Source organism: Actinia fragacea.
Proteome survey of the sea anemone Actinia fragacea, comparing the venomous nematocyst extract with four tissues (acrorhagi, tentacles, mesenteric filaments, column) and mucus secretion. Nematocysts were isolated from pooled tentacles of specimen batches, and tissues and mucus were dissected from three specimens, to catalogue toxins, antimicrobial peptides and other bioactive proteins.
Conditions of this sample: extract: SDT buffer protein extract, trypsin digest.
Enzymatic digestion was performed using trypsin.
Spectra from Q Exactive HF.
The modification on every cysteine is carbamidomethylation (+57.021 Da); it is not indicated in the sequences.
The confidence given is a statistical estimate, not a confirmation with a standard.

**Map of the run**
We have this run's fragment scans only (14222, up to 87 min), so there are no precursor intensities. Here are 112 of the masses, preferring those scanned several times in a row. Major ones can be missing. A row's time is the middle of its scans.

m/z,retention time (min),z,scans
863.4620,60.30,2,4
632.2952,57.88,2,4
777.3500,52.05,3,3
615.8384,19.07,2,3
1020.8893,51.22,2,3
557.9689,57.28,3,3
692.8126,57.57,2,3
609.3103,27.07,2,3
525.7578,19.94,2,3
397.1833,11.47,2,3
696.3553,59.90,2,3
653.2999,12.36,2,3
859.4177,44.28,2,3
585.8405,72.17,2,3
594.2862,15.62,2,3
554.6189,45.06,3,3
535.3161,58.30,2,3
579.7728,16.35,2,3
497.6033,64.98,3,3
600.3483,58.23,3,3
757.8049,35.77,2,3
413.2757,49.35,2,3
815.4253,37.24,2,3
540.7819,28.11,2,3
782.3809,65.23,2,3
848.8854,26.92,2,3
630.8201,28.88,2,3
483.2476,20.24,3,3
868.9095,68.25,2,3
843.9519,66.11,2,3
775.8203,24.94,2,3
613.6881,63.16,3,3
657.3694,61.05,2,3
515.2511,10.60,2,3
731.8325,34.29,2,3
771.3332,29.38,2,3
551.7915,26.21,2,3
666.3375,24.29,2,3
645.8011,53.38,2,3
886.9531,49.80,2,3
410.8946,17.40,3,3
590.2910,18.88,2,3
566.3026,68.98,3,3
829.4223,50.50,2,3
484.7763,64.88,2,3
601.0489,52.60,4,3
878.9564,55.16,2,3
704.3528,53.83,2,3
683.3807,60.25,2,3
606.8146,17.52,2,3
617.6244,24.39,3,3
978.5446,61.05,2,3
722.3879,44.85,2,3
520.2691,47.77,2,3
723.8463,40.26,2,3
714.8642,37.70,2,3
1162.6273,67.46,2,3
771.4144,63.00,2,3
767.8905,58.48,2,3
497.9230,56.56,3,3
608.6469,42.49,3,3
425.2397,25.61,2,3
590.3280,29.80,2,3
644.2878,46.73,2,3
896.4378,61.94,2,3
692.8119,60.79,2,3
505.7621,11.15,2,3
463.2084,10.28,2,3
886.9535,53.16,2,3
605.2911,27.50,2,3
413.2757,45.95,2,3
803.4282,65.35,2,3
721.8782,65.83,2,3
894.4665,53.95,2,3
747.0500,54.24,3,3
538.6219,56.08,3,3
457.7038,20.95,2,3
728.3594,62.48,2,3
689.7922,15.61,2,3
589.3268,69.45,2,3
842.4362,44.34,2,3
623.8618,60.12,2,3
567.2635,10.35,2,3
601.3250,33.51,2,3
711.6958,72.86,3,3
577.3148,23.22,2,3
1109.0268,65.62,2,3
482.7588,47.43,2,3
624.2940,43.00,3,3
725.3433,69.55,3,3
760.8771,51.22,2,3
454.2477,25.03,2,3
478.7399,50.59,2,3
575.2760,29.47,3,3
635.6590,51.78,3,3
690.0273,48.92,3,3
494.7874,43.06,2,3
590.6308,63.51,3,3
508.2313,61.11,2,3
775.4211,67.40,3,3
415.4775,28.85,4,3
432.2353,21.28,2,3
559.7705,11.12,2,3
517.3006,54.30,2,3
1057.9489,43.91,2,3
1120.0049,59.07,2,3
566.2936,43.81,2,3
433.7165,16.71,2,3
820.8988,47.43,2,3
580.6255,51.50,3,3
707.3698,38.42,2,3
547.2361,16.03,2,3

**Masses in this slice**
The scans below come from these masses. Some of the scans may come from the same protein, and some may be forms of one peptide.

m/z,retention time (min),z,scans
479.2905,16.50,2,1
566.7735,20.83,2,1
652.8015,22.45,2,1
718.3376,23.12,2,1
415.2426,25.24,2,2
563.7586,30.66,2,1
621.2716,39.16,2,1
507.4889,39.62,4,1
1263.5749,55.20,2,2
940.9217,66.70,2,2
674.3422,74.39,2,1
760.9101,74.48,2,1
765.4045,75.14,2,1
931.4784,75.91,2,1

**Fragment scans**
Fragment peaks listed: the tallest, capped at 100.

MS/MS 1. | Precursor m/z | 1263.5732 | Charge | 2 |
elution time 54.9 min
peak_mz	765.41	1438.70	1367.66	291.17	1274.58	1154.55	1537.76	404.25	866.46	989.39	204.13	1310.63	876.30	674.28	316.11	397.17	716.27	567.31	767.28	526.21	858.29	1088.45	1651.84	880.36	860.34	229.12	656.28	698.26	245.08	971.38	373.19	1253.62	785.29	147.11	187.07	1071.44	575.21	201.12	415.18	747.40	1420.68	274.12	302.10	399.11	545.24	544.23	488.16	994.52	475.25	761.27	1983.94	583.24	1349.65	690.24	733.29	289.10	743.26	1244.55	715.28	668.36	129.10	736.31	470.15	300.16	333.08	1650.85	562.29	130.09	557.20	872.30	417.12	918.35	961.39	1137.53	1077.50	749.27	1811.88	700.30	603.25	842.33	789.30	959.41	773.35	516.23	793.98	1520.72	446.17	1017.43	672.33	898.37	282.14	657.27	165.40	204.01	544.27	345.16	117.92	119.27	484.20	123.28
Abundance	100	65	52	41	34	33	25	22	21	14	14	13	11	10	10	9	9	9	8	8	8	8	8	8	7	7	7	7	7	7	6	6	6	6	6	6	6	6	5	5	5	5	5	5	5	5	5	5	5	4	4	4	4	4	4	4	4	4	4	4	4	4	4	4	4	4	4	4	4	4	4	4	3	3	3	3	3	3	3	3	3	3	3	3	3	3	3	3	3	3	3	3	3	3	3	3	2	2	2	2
Assignments: {"147.11": "y1", "204.13": "y2", "291.17": "y3", "404.25": "y4", "567.31": "y5", "668.36": "y6", "765.41": "y7", "866.46": "y8", "994.52": "y9", "1154.55": "y10", "1253.62": "y11", "1310.63": "y12", "1367.66": "y13", "1438.70": "y14", "1537.76": "y15", "1650.85": "y16", "229.12": "b2", "300.16": "b3", "415.18": "b4", "544.23": "b5", "716.27": "b7", "876.30": "b8", "989.39": "b9", "1088.45": "b10", "129.10": "y1-18", "130.09": "y1-17", "747.40": "y7-18", "1137.53": "y10-17", "1349.65": "y13-18", "1420.68": "y14-18", "1520.72": "y15-17", "282.14": "b3-18", "397.17": "b4-18", "526.21": "b5-18", "583.24": "b6-18", "698.26": "b7-18", "858.29": "b8-18", "971.38": "b9-18", "201.12": "a2", "516.23": "a5", "961.39": "a9", "187.07": "int(AD)", "245.08": "int(DE)", "274.12": "int(CL)", "289.10": "int(CQ)", "302.10": "int(DEG)", "316.11": "int(ADE)", "333.08": "int(GDC)", "373.19": "int(CLV)", "417.12": "int(DEGD)", "446.17": "int(GDCL)", "475.25": "int(PTYL)", "562.29": "int(PTYLS)"}
Top candidate: EVADEGDCLVAGGVCQTPTYLSGK
Est. probability: 0.99
Next best: -

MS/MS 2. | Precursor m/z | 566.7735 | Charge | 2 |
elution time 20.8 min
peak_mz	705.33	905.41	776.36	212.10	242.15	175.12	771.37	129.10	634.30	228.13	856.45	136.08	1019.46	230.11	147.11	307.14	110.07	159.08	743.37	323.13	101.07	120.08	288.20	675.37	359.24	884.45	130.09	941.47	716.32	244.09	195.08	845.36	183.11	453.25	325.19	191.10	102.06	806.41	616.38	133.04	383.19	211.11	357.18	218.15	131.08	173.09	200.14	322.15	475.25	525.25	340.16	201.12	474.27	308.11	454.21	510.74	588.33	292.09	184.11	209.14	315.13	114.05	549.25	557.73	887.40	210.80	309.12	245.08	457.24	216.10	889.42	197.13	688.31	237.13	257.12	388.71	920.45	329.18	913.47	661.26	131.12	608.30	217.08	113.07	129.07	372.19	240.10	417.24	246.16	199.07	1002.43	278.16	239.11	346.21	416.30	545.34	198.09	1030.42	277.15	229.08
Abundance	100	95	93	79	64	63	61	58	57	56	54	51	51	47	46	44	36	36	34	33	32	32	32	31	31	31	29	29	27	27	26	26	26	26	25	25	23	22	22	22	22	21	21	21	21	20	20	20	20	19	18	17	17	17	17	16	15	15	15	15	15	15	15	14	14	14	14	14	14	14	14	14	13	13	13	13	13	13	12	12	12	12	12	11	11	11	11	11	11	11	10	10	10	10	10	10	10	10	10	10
Assignments: {"175.12": "y1", "246.16": "y2", "359.24": "y3", "474.27": "y4", "634.30": "y5", "705.33": "y6", "776.36": "y7", "905.41": "y8", "1019.46": "y9", "228.13": "b2", "357.18": "b3", "457.24": "y4-17", "688.31": "y6-17", "1002.43": "y9-17", "211.11": "b2-17", "200.14": "a2", "329.18": "a3", "315.13": "int(NEA)", "102.06": "immonium E", "133.04": "immonium C(cam)"}
Top candidate: INEAACDIAR
Est. probability: 0.99
Next best: -

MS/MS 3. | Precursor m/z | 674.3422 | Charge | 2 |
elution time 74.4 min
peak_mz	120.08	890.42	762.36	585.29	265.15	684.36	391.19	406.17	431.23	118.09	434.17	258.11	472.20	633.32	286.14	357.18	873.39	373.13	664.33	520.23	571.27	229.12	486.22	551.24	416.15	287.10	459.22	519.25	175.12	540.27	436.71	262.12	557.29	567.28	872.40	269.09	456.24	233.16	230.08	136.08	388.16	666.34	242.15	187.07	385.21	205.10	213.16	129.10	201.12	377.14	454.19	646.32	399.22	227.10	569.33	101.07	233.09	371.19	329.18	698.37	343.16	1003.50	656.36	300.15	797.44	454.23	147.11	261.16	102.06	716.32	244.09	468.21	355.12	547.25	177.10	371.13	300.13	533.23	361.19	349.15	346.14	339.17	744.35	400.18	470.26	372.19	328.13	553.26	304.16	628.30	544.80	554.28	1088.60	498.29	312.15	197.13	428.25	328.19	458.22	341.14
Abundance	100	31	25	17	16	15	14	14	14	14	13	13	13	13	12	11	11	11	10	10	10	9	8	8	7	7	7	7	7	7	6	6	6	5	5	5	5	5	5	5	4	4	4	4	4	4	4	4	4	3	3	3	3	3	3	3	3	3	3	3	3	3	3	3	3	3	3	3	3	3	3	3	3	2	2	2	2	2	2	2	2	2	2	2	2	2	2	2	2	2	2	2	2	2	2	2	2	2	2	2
Assignments: {"118.09": "y1", "265.15": "y2", "551.24": "y6", "664.33": "y7", "229.12": "b2", "300.15": "b3", "357.18": "b4", "486.22": "b5", "585.29": "b6", "684.36": "b7", "797.44": "b8", "361.19": "y4-18", "533.23": "y6-18", "646.32": "y7-18", "339.17": "b4-18", "468.21": "b5-18", "567.28": "b6-18", "666.34": "b7-18", "201.12": "a2", "329.18": "a4", "458.22": "a5", "557.29": "a6", "656.36": "a7", "230.08": "int(GDG)", "244.09": "int(DAG)", "258.11": "int(AGE)", "262.12": "int(GGF)", "286.14": "int(GEV)", "287.10": "int(GDGG)", "328.19": "int(EVV)", "343.16": "int(IGDG)", "373.13": "int(DAGE)", "377.14": "int(DGGF)", "385.21": "int(GEVV)", "102.06": "immonium E", "120.08": "immonium F"}
Top candidate: LDAGEVVIGDGGFV
Est. probability: 0.99
Next best: -

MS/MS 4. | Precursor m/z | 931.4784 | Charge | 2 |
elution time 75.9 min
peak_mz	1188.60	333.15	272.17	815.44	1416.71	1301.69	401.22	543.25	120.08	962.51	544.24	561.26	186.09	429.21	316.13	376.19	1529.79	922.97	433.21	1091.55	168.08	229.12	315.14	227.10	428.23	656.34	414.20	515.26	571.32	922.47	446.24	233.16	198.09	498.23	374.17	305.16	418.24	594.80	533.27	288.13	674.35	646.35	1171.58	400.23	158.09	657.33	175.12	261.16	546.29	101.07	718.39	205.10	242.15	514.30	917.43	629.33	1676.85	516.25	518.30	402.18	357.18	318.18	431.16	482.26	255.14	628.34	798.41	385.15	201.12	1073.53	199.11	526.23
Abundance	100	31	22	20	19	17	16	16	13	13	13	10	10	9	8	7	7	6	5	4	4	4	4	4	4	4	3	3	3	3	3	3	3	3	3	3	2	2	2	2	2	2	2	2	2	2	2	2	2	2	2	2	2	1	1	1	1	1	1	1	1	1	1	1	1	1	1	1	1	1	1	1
Assignments: {"175.12": "y1", "272.17": "y2", "401.22": "y3", "514.30": "y4", "571.32": "y5", "718.39": "y6", "815.44": "y7", "962.51": "y8", "1091.55": "y9", "1188.60": "y10", "594.80": "y10^2+", "1301.69": "y11", "1416.71": "y12", "1529.79": "y13", "1676.85": "y14", "186.09": "b2", "333.15": "b3", "446.24": "b4", "561.26": "b5", "674.35": "b6", "255.14": "y2-17", "798.41": "y7-17", "1073.53": "y9-18", "1171.58": "y10-17", "168.08": "b2-18", "315.14": "b3-18", "316.13": "b3-17", "428.23": "b4-18", "429.21": "b4-17", "543.25": "b5-18", "544.24": "b5-17", "656.34": "b6-18", "101.07": "a1", "158.09": "a2", "305.16": "a3", "418.24": "a4", "533.27": "a5", "646.35": "a6", "922.47": "p-18^2+", "199.11": "int(PE-28)", "201.12": "int(ID-28)", "205.10": "int(GF)", "227.10": "int(PE)", "229.12": "int(ID)", "233.16": "int(FI-28)", "261.16": "int(FI)", "318.18": "int(GFI)", "374.17": "int(PEF)", "376.19": "int(FID)", "433.21": "int(GFID)", "120.08": "immonium F", "922.97": "p-18^2+ M+1"}
Top candidate: QGFIDLPEFPFGLEPR
Est. probability: 0.99
Next best: -

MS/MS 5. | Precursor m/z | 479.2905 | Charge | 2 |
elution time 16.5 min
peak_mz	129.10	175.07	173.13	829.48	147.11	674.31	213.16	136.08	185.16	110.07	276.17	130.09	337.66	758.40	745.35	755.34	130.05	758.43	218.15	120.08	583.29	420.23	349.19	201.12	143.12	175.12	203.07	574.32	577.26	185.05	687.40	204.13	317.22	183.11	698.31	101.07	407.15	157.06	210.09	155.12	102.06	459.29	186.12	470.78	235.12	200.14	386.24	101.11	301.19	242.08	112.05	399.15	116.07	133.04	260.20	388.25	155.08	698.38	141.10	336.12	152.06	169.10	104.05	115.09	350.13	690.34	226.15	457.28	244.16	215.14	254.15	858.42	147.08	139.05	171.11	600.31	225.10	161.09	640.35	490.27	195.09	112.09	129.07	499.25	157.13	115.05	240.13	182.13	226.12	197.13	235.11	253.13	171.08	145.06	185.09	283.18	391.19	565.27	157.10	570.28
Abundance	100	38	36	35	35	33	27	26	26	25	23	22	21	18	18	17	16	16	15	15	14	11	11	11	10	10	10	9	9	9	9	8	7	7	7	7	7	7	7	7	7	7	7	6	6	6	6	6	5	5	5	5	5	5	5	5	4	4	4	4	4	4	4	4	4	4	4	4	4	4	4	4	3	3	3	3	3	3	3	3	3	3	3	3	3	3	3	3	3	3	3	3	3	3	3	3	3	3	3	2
Assignments: {"147.11": "y1", "260.20": "y2", "317.22": "y3", "388.25": "y4", "459.29": "y5", "574.32": "y6", "687.40": "y7", "829.48": "y9", "200.14": "b2", "698.38": "b8", "129.10": "y1-18", "130.09": "y1-17", "182.13": "b2-18", "183.11": "b2-17", "254.15": "b3-17", "101.11": "a1", "470.78": "p-17^2+"}
Top candidate: KAALDAAGLK
Est. probability: 0.99
Next best: -

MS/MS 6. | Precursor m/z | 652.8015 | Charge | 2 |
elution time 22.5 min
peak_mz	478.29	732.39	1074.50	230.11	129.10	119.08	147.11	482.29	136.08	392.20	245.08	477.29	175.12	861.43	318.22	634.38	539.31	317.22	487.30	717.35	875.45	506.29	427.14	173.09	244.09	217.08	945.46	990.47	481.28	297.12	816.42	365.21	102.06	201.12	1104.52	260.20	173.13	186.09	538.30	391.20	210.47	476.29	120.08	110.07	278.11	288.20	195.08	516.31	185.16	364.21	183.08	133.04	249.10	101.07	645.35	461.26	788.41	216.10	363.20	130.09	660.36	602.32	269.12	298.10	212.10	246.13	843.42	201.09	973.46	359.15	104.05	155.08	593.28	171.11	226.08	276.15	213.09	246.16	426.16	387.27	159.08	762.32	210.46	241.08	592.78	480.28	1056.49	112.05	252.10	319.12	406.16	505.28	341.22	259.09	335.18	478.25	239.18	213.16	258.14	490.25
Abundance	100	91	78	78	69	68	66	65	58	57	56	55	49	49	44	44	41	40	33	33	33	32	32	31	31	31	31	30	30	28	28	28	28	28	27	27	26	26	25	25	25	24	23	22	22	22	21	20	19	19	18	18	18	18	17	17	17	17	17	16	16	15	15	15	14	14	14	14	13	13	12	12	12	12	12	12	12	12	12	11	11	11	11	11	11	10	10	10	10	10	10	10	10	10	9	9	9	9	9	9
Assignments: {"175.12": "y1", "288.20": "y2", "387.27": "y3", "516.31": "y4", "645.35": "y5", "732.39": "y6", "861.43": "y7", "990.47": "y8", "1104.52": "y9", "201.09": "b2", "843.42": "y7-18", "973.46": "y8-17", "183.08": "b2-18", "297.12": "b3-18", "298.10": "b3-17", "426.16": "b4-18", "427.14": "b4-17", "102.06": "a1", "173.09": "a2"}
Top candidate: EANEESEEVLR
Est. probability: 0.99
Next best: -

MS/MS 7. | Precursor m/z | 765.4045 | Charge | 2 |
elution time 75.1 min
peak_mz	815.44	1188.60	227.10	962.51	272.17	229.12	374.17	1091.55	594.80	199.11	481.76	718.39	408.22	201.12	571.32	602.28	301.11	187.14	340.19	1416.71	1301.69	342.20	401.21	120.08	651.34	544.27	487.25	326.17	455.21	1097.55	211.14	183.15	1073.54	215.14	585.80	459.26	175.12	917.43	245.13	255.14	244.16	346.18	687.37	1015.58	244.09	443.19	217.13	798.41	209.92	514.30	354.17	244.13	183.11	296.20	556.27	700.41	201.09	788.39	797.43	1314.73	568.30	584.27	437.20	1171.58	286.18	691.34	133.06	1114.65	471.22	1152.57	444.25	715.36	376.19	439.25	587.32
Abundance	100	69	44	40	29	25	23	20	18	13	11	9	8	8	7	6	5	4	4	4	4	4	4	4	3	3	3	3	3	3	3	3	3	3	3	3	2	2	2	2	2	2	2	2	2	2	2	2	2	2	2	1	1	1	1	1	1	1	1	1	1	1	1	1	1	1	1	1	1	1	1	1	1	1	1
Relative to scan 4, this peptide measures about 332.15 Da lighter. Recurring here: scan 4's y6, y7, y8, y9, y10, y10^2+, y11 and y12. Shifted by that mass: scan 4's b5 to 229.12 (b2 here), b6 to 342.20 (b3 here).
Assignments: {"175.12": "y1", "272.17": "y2", "401.21": "y3", "514.30": "y4", "571.32": "y5", "718.39": "y6", "815.44": "y7", "408.22": "y7^2+", "962.51": "y8", "481.76": "y8^2+", "1091.55": "y9", "1188.60": "y10", "594.80": "y10^2+", "1301.69": "y11", "651.34": "y11^2+", "1416.71": "y12", "229.12": "b2", "342.20": "b3", "439.25": "b4", "568.30": "b5", "715.36": "b6", "255.14": "y2-17", "797.43": "y7-18", "798.41": "y7-17", "1073.54": "y9-18", "1171.58": "y10-17", "585.80": "y10-18^2+", "201.12": "a2", "687.37": "a6", "183.15": "int(LP-28)", "199.11": "int(PE-28)", "211.14": "int(LP)", "217.13": "int(FP-28)", "227.10": "int(PE)", "245.13": "int(FP)", "326.17": "int(DLP)", "340.19": "int(LPE)", "374.17": "int(PEF)", "455.21": "int(DLPE)", "471.22": "int(PEFP)", "487.25": "int(LPEF)", "544.27": "int(PFGLE)", "120.08": "immonium F"}
Top candidate: IDLPEFPFGLEPR
Est. probability: 0.99
Next best: -

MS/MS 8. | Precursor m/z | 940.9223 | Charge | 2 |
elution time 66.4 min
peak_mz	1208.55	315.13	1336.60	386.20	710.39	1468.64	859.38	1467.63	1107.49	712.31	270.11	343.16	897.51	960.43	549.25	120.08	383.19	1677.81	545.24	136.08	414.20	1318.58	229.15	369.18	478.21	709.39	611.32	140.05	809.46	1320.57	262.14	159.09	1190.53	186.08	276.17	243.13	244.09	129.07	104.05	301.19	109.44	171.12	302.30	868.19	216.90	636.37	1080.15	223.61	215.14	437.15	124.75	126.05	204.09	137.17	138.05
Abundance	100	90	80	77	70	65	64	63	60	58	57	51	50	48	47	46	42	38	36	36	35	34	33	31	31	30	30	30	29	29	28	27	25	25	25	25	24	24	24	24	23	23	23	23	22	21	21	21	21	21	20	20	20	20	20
Assignments: {"262.14": "y2", "478.21": "y4", "549.25": "y5", "712.31": "y6", "859.38": "y7", "960.43": "y8", "1107.49": "y9", "1208.55": "y10", "1336.60": "y11", "1467.63": "y12", "129.07": "b2", "315.13": "b4", "414.20": "b5", "545.24": "b6", "1190.53": "y10-18", "1318.58": "y11-18", "386.20": "a5", "244.09": "int(GAD)", "343.16": "int(GADV)", "104.05": "immonium M", "120.08": "immonium F", "136.08": "immonium Y", "1468.64": "y12 M+1"}
Top candidate: AGADVMQTFTFYASEDK
Est. probability: 0.99
Next best: -

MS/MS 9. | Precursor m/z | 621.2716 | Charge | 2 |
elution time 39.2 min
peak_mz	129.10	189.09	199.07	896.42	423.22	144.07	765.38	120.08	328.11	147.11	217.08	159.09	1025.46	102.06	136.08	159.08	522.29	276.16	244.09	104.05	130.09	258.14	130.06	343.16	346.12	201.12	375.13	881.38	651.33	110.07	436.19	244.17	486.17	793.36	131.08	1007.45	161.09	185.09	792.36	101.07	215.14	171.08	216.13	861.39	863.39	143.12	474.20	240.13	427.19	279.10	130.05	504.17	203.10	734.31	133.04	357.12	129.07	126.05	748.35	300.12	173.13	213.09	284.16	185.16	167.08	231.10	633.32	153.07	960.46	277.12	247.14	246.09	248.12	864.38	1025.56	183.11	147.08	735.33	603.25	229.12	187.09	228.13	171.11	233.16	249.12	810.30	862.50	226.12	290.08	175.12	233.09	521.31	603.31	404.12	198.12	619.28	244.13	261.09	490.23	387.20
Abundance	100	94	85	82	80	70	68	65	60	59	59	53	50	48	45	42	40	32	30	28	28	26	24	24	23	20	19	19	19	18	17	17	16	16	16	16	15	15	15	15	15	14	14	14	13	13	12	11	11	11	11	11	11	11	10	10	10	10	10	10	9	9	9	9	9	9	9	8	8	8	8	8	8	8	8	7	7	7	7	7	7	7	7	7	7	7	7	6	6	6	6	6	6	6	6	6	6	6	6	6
Assignments: {"147.11": "y1", "276.16": "y2", "423.22": "y3", "522.29": "y4", "651.33": "y5", "765.38": "y6", "896.42": "y7", "1025.46": "y8", "217.08": "b2", "346.12": "b3", "129.10": "y1-18", "130.09": "y1-17", "258.14": "y2-18", "633.32": "y5-18", "748.35": "y6-17", "1007.45": "y8-18", "199.07": "b2-18", "328.11": "b3-18", "189.09": "a2", "201.12": "int(EV-28)", "203.10": "int(TE-28)", "213.09": "int(TE-18)", "229.12": "int(EV)", "231.10": "int(TE)", "233.09": "int(EM-28)", "244.09": "int(NE)", "246.09": "int(MN)", "247.14": "int(VF)", "249.12": "int(FE-28)", "261.09": "int(EM)", "277.12": "int(FE)", "343.16": "int(NEV)", "357.12": "int(EMN-18)", "375.13": "int(EMN)", "474.20": "int(MNEV)", "490.23": "int(NEVF)", "504.17": "int(EMNE)", "102.06": "immonium E", "104.05": "immonium M", "120.08": "immonium F"}
Top candidate: DTEMNEVFEK
Est. probability: 0.99
Next best: -

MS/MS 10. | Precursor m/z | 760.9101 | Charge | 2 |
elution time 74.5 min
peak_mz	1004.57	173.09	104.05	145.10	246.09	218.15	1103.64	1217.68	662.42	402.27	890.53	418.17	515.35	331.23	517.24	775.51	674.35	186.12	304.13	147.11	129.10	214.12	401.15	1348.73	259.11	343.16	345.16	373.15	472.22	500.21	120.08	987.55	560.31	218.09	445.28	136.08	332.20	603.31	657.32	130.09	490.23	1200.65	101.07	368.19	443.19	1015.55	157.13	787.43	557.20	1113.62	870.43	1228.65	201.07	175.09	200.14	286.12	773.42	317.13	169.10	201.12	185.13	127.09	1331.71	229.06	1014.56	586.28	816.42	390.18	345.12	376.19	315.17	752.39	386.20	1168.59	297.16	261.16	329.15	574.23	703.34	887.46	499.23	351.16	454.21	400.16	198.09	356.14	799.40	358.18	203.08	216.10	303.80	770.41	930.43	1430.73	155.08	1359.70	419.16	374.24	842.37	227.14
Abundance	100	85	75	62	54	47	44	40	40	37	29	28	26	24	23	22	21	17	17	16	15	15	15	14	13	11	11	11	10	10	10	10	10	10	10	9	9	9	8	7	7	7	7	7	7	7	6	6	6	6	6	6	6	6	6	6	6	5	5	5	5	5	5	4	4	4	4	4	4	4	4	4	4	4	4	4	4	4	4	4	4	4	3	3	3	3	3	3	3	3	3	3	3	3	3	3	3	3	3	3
Assignments: {"147.11": "y1", "218.15": "y2", "331.23": "y3", "402.27": "y4", "515.35": "y5", "662.42": "y6", "775.51": "y7", "890.53": "y8", "1004.57": "y9", "1103.64": "y10", "1217.68": "y11", "1348.73": "y12", "173.09": "b2", "304.13": "b3", "418.17": "b4", "517.24": "b5", "129.10": "y1-18", "130.09": "y1-17", "200.14": "y2-18", "201.12": "y2-17", "987.55": "y9-17", "1200.65": "y11-17", "1331.71": "y12-17", "155.08": "b2-18", "286.12": "b3-18", "400.16": "b4-18", "401.15": "b4-17", "499.23": "b5-18", "500.21": "b5-17", "842.37": "b8-17", "145.10": "a2", "390.18": "a4", "752.39": "p-17^2+", "157.13": "int(LA-28)", "175.09": "int(AM-28)", "185.13": "int(LA)", "186.12": "int(NV-28)", "203.08": "int(AM)", "214.12": "int(NV)", "218.09": "int(MN-28)", "246.09": "int(MN)", "261.16": "int(IF)", "317.13": "int(AMN)", "329.15": "int(VND)", "332.20": "int(FLA)", "343.16": "int(NDI)", "345.16": "int(MNV)", "374.24": "int(IFL)", "376.19": "int(DIF)", "443.19": "int(NVND)", "445.28": "int(IFLA)", "490.23": "int(NDIF)", "104.05": "immonium M", "120.08": "immonium F"}
Top candidate: TAMNVNDIFLAIAK
Est. probability: 0.99
Next best: -

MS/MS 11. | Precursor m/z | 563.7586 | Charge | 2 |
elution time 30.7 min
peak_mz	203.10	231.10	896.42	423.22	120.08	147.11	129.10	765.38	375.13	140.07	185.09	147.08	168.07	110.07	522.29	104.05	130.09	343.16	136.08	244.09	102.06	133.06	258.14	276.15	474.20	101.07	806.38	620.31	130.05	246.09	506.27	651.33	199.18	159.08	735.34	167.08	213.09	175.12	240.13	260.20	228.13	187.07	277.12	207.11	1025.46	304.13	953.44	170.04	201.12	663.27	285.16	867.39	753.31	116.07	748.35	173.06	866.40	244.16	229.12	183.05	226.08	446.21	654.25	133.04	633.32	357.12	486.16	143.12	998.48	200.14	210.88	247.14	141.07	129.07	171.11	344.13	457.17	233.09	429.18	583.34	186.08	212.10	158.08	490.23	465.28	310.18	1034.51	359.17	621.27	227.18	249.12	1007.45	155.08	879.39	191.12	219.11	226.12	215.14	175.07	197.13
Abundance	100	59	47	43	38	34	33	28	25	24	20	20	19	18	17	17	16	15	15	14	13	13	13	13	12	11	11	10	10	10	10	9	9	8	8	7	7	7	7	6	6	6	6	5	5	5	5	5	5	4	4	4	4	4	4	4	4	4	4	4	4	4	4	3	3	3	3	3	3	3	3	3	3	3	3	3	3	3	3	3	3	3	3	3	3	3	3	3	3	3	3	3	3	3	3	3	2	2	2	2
Compared with scan 9, the neutral mass is about 115.03 Da lighter. Shared peaks include scan 9's y1, y2, y3, y4, y5, y6, y7 and y8. Shifted by that mass: scan 9's b3 to 231.10 (b2 here).
Assignments: {"147.11": "y1", "276.15": "y2", "423.22": "y3", "522.29": "y4", "651.33": "y5", "765.38": "y6", "896.42": "y7", "1025.46": "y8", "231.10": "b2", "129.10": "y1-18", "130.09": "y1-17", "258.14": "y2-18", "633.32": "y5-18", "748.35": "y6-17", "879.39": "y7-17", "1007.45": "y8-18", "213.09": "b2-18", "344.13": "b3-18", "203.10": "a2", "201.12": "int(EV-28)", "226.08": "int(NE-18)", "229.12": "int(EV)", "244.09": "int(NE)", "246.09": "int(MN)", "247.14": "int(VF)", "249.12": "int(FE-28)", "277.12": "int(FE)", "343.16": "int(NEV)", "357.12": "int(EMN-18)", "375.13": "int(EMN)", "474.20": "int(MNEV)", "490.23": "int(NEVF)", "102.06": "immonium E", "104.05": "immonium M", "120.08": "immonium F"}
Top candidate: TEMNEVFEK
Est. probability: 0.99
Next best: -

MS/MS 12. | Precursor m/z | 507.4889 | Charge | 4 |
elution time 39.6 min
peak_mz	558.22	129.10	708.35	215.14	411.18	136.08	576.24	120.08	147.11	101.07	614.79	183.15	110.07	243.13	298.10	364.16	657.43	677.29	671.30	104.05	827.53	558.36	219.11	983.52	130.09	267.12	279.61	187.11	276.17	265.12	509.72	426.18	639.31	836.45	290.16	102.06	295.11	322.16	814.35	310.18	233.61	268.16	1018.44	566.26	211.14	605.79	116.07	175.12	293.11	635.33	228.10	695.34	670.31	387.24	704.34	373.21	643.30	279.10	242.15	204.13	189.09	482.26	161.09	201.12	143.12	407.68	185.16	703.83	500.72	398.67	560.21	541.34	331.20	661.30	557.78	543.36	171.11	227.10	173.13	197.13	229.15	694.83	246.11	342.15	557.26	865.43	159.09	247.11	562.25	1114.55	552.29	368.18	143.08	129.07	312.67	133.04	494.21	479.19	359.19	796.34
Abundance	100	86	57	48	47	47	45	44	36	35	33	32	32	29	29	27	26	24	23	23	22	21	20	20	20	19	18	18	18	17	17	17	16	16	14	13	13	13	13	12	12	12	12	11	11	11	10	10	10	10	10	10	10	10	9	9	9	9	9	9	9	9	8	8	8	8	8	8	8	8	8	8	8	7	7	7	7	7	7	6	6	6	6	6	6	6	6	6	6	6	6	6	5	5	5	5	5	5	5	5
Assignments: {"147.11": "y1", "204.13": "y2", "364.16": "y3", "479.19": "y4", "576.24": "y5", "677.29": "y6", "814.35": "y7", "407.68": "y7^2+", "865.43": "y15^2+", "298.10": "b2", "411.18": "b3", "129.10": "y1-18", "130.09": "y1-17", "187.11": "y2-17", "796.34": "y7-18", "398.67": "y7-18^2+", "133.04": "a1", "268.16": "int(PLG)", "101.07": "immonium Q", "104.05": "immonium M", "110.07": "immonium H", "136.08": "immonium Y"}
Top candidate: CHLMIQPLGYHTPDCGK
Est. probability: 0.99
Next best: -

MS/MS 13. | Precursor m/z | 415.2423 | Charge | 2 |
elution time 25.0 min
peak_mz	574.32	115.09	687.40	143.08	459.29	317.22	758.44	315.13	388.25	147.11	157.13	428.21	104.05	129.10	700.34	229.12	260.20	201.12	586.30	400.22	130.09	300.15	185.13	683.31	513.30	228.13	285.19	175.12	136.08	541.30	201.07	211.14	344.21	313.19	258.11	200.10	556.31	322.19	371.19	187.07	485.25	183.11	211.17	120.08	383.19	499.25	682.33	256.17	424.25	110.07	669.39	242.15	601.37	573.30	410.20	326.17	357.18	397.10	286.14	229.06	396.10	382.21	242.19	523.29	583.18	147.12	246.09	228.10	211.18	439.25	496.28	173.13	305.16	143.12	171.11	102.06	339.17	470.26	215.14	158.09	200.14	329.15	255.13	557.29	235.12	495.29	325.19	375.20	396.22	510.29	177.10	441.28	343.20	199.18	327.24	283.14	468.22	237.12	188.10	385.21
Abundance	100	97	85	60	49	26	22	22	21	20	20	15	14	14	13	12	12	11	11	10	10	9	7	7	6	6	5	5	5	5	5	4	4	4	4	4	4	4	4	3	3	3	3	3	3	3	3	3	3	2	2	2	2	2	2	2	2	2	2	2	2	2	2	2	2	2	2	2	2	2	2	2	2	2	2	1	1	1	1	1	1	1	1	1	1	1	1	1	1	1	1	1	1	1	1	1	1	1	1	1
Compared with scan 5, this peptide measures about 128.10 Da lighter. Recurring here: that scan's y1, y2, y3, y4, y5, y6 and y7.
Assignments: {"147.11": "y1", "260.20": "y2", "317.22": "y3", "388.25": "y4", "459.29": "y5", "574.32": "y6", "687.40": "y7", "344.21": "y7^2+", "758.44": "y8", "143.08": "b2", "256.17": "b3", "371.19": "b4", "129.10": "y1-18", "130.09": "y1-17", "242.19": "y2-18", "556.31": "y6-18", "557.29": "y6-17", "669.39": "y7-18", "115.09": "a2", "343.20": "a4", "143.12": "int(GL-28)", "157.13": "int(AL-28)", "171.11": "int(GL)", "185.13": "int(AL)", "187.07": "int(DA)", "200.10": "int(AAG)", "201.12": "int(LD-28)", "229.12": "int(LD)", "242.15": "int(AGL)", "258.11": "int(DAA)", "300.15": "int(ALD)", "313.19": "int(AAGL)", "315.13": "int(DAAG)"}
Top candidate: AALDAAGLK
Est. probability: 0.99
Next best: -

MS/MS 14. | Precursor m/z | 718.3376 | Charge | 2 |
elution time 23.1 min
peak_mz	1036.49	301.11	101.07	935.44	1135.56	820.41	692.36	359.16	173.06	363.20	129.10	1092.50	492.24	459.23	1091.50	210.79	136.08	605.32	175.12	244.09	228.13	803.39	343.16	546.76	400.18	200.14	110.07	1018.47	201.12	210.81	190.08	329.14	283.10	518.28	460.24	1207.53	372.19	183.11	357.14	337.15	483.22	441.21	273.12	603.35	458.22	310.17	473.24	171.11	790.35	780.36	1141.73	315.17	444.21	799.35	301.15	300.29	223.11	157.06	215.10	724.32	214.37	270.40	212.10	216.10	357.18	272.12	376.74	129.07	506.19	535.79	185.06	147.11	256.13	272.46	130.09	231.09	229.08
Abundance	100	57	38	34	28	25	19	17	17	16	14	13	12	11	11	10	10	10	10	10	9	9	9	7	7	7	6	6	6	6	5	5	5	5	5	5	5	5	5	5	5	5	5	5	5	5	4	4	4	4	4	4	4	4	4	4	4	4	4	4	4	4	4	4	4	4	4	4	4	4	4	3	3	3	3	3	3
Assignments: {"175.12": "y1", "363.20": "y3", "492.24": "y4", "605.32": "y5", "692.36": "y6", "820.41": "y7", "935.44": "y8", "1036.49": "y9", "1135.56": "y10", "173.06": "b2", "301.11": "b3", "400.18": "b4", "803.39": "y7-17", "283.10": "b3-18", "483.22": "b5-18", "273.12": "a3", "372.19": "a4", "183.11": "int(VT-18)", "200.14": "int(QV-28)", "201.12": "int(VT)", "216.10": "int(QS)", "228.13": "int(QV)", "244.09": "int(DQ)", "343.16": "int(DQV)", "444.21": "int(DQVT)", "458.22": "int(QSLE)", "101.07": "immonium Q"}
Top candidate: GDQVTDQSLESTR
Est. probability: 0.99
Next best: -

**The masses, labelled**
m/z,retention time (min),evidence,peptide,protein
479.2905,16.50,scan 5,KAALDAAGLK,Betaine--homocysteine S-methyltransferase 1-like (A0A6P8HSE7)
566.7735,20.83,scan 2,INEAACDIAR,Betaine--homocysteine S-methyltransferase 1-like (A0A6P8HSE7)
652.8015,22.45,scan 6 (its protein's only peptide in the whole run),EANEESEEVLR,Uncharacterized protein LOC116307610 (A0A6P8J2C6) (rests on one peptide)
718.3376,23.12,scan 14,GDQVTDQSLESTR,Synaptosomal-associated protein (A0A6P8I3A1)
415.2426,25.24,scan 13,AALDAAGLK,Betaine--homocysteine S-methyltransferase 1-like (A0A6P8HSE7)
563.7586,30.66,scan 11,TEMNEVFEK,Betaine--homocysteine S-methyltransferase 1-like (A0A6P8HSE7)
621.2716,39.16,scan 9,DTEMNEVFEK,Betaine--homocysteine S-methyltransferase 1-like (A0A6P8HSE7)
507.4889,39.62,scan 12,CHLMIQPLGYHTPDCGK,Betaine--homocysteine S-methyltransferase 1-like (A0A6P8HSE7)
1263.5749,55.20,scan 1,EVADEGDCLVAGGVCQTPTYLSGK,Betaine--homocysteine S-methyltransferase 1-like (A0A6P8HSE7)
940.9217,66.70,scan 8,AGADVMQTFTFYASEDK,Betaine--homocysteine S-methyltransferase 1-like (A0A6P8HSE7)
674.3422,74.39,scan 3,LDAGEVVIGDGGFV,Betaine--homocysteine S-methyltransferase 1-like (A0A6P8HSE7)
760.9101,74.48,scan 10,TAMNVNDIFLAIAK,small monomeric GTPase (A0A6P8HYX7)
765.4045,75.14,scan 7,IDLPEFPFGLEPR,Betaine--homocysteine S-methyltransferase 1-like (A0A6P8HSE7)
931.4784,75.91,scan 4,QGFIDLPEFPFGLEPR,Betaine--homocysteine S-methyltransferase 1-like (A0A6P8HSE7)

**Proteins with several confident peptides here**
- Scans 1, 2, 3, 4, 5, 7, 8, 9, 11, 12 and 13: 11 peptides of Betaine--homocysteine S-methyltransferase 1-like (LOC116294619, A0A6P8HSE7, Actinia tenebrosa). These scans cover residues 11-24, 60-76, 93-126, 226-268 and 385-394 of its 404 residues.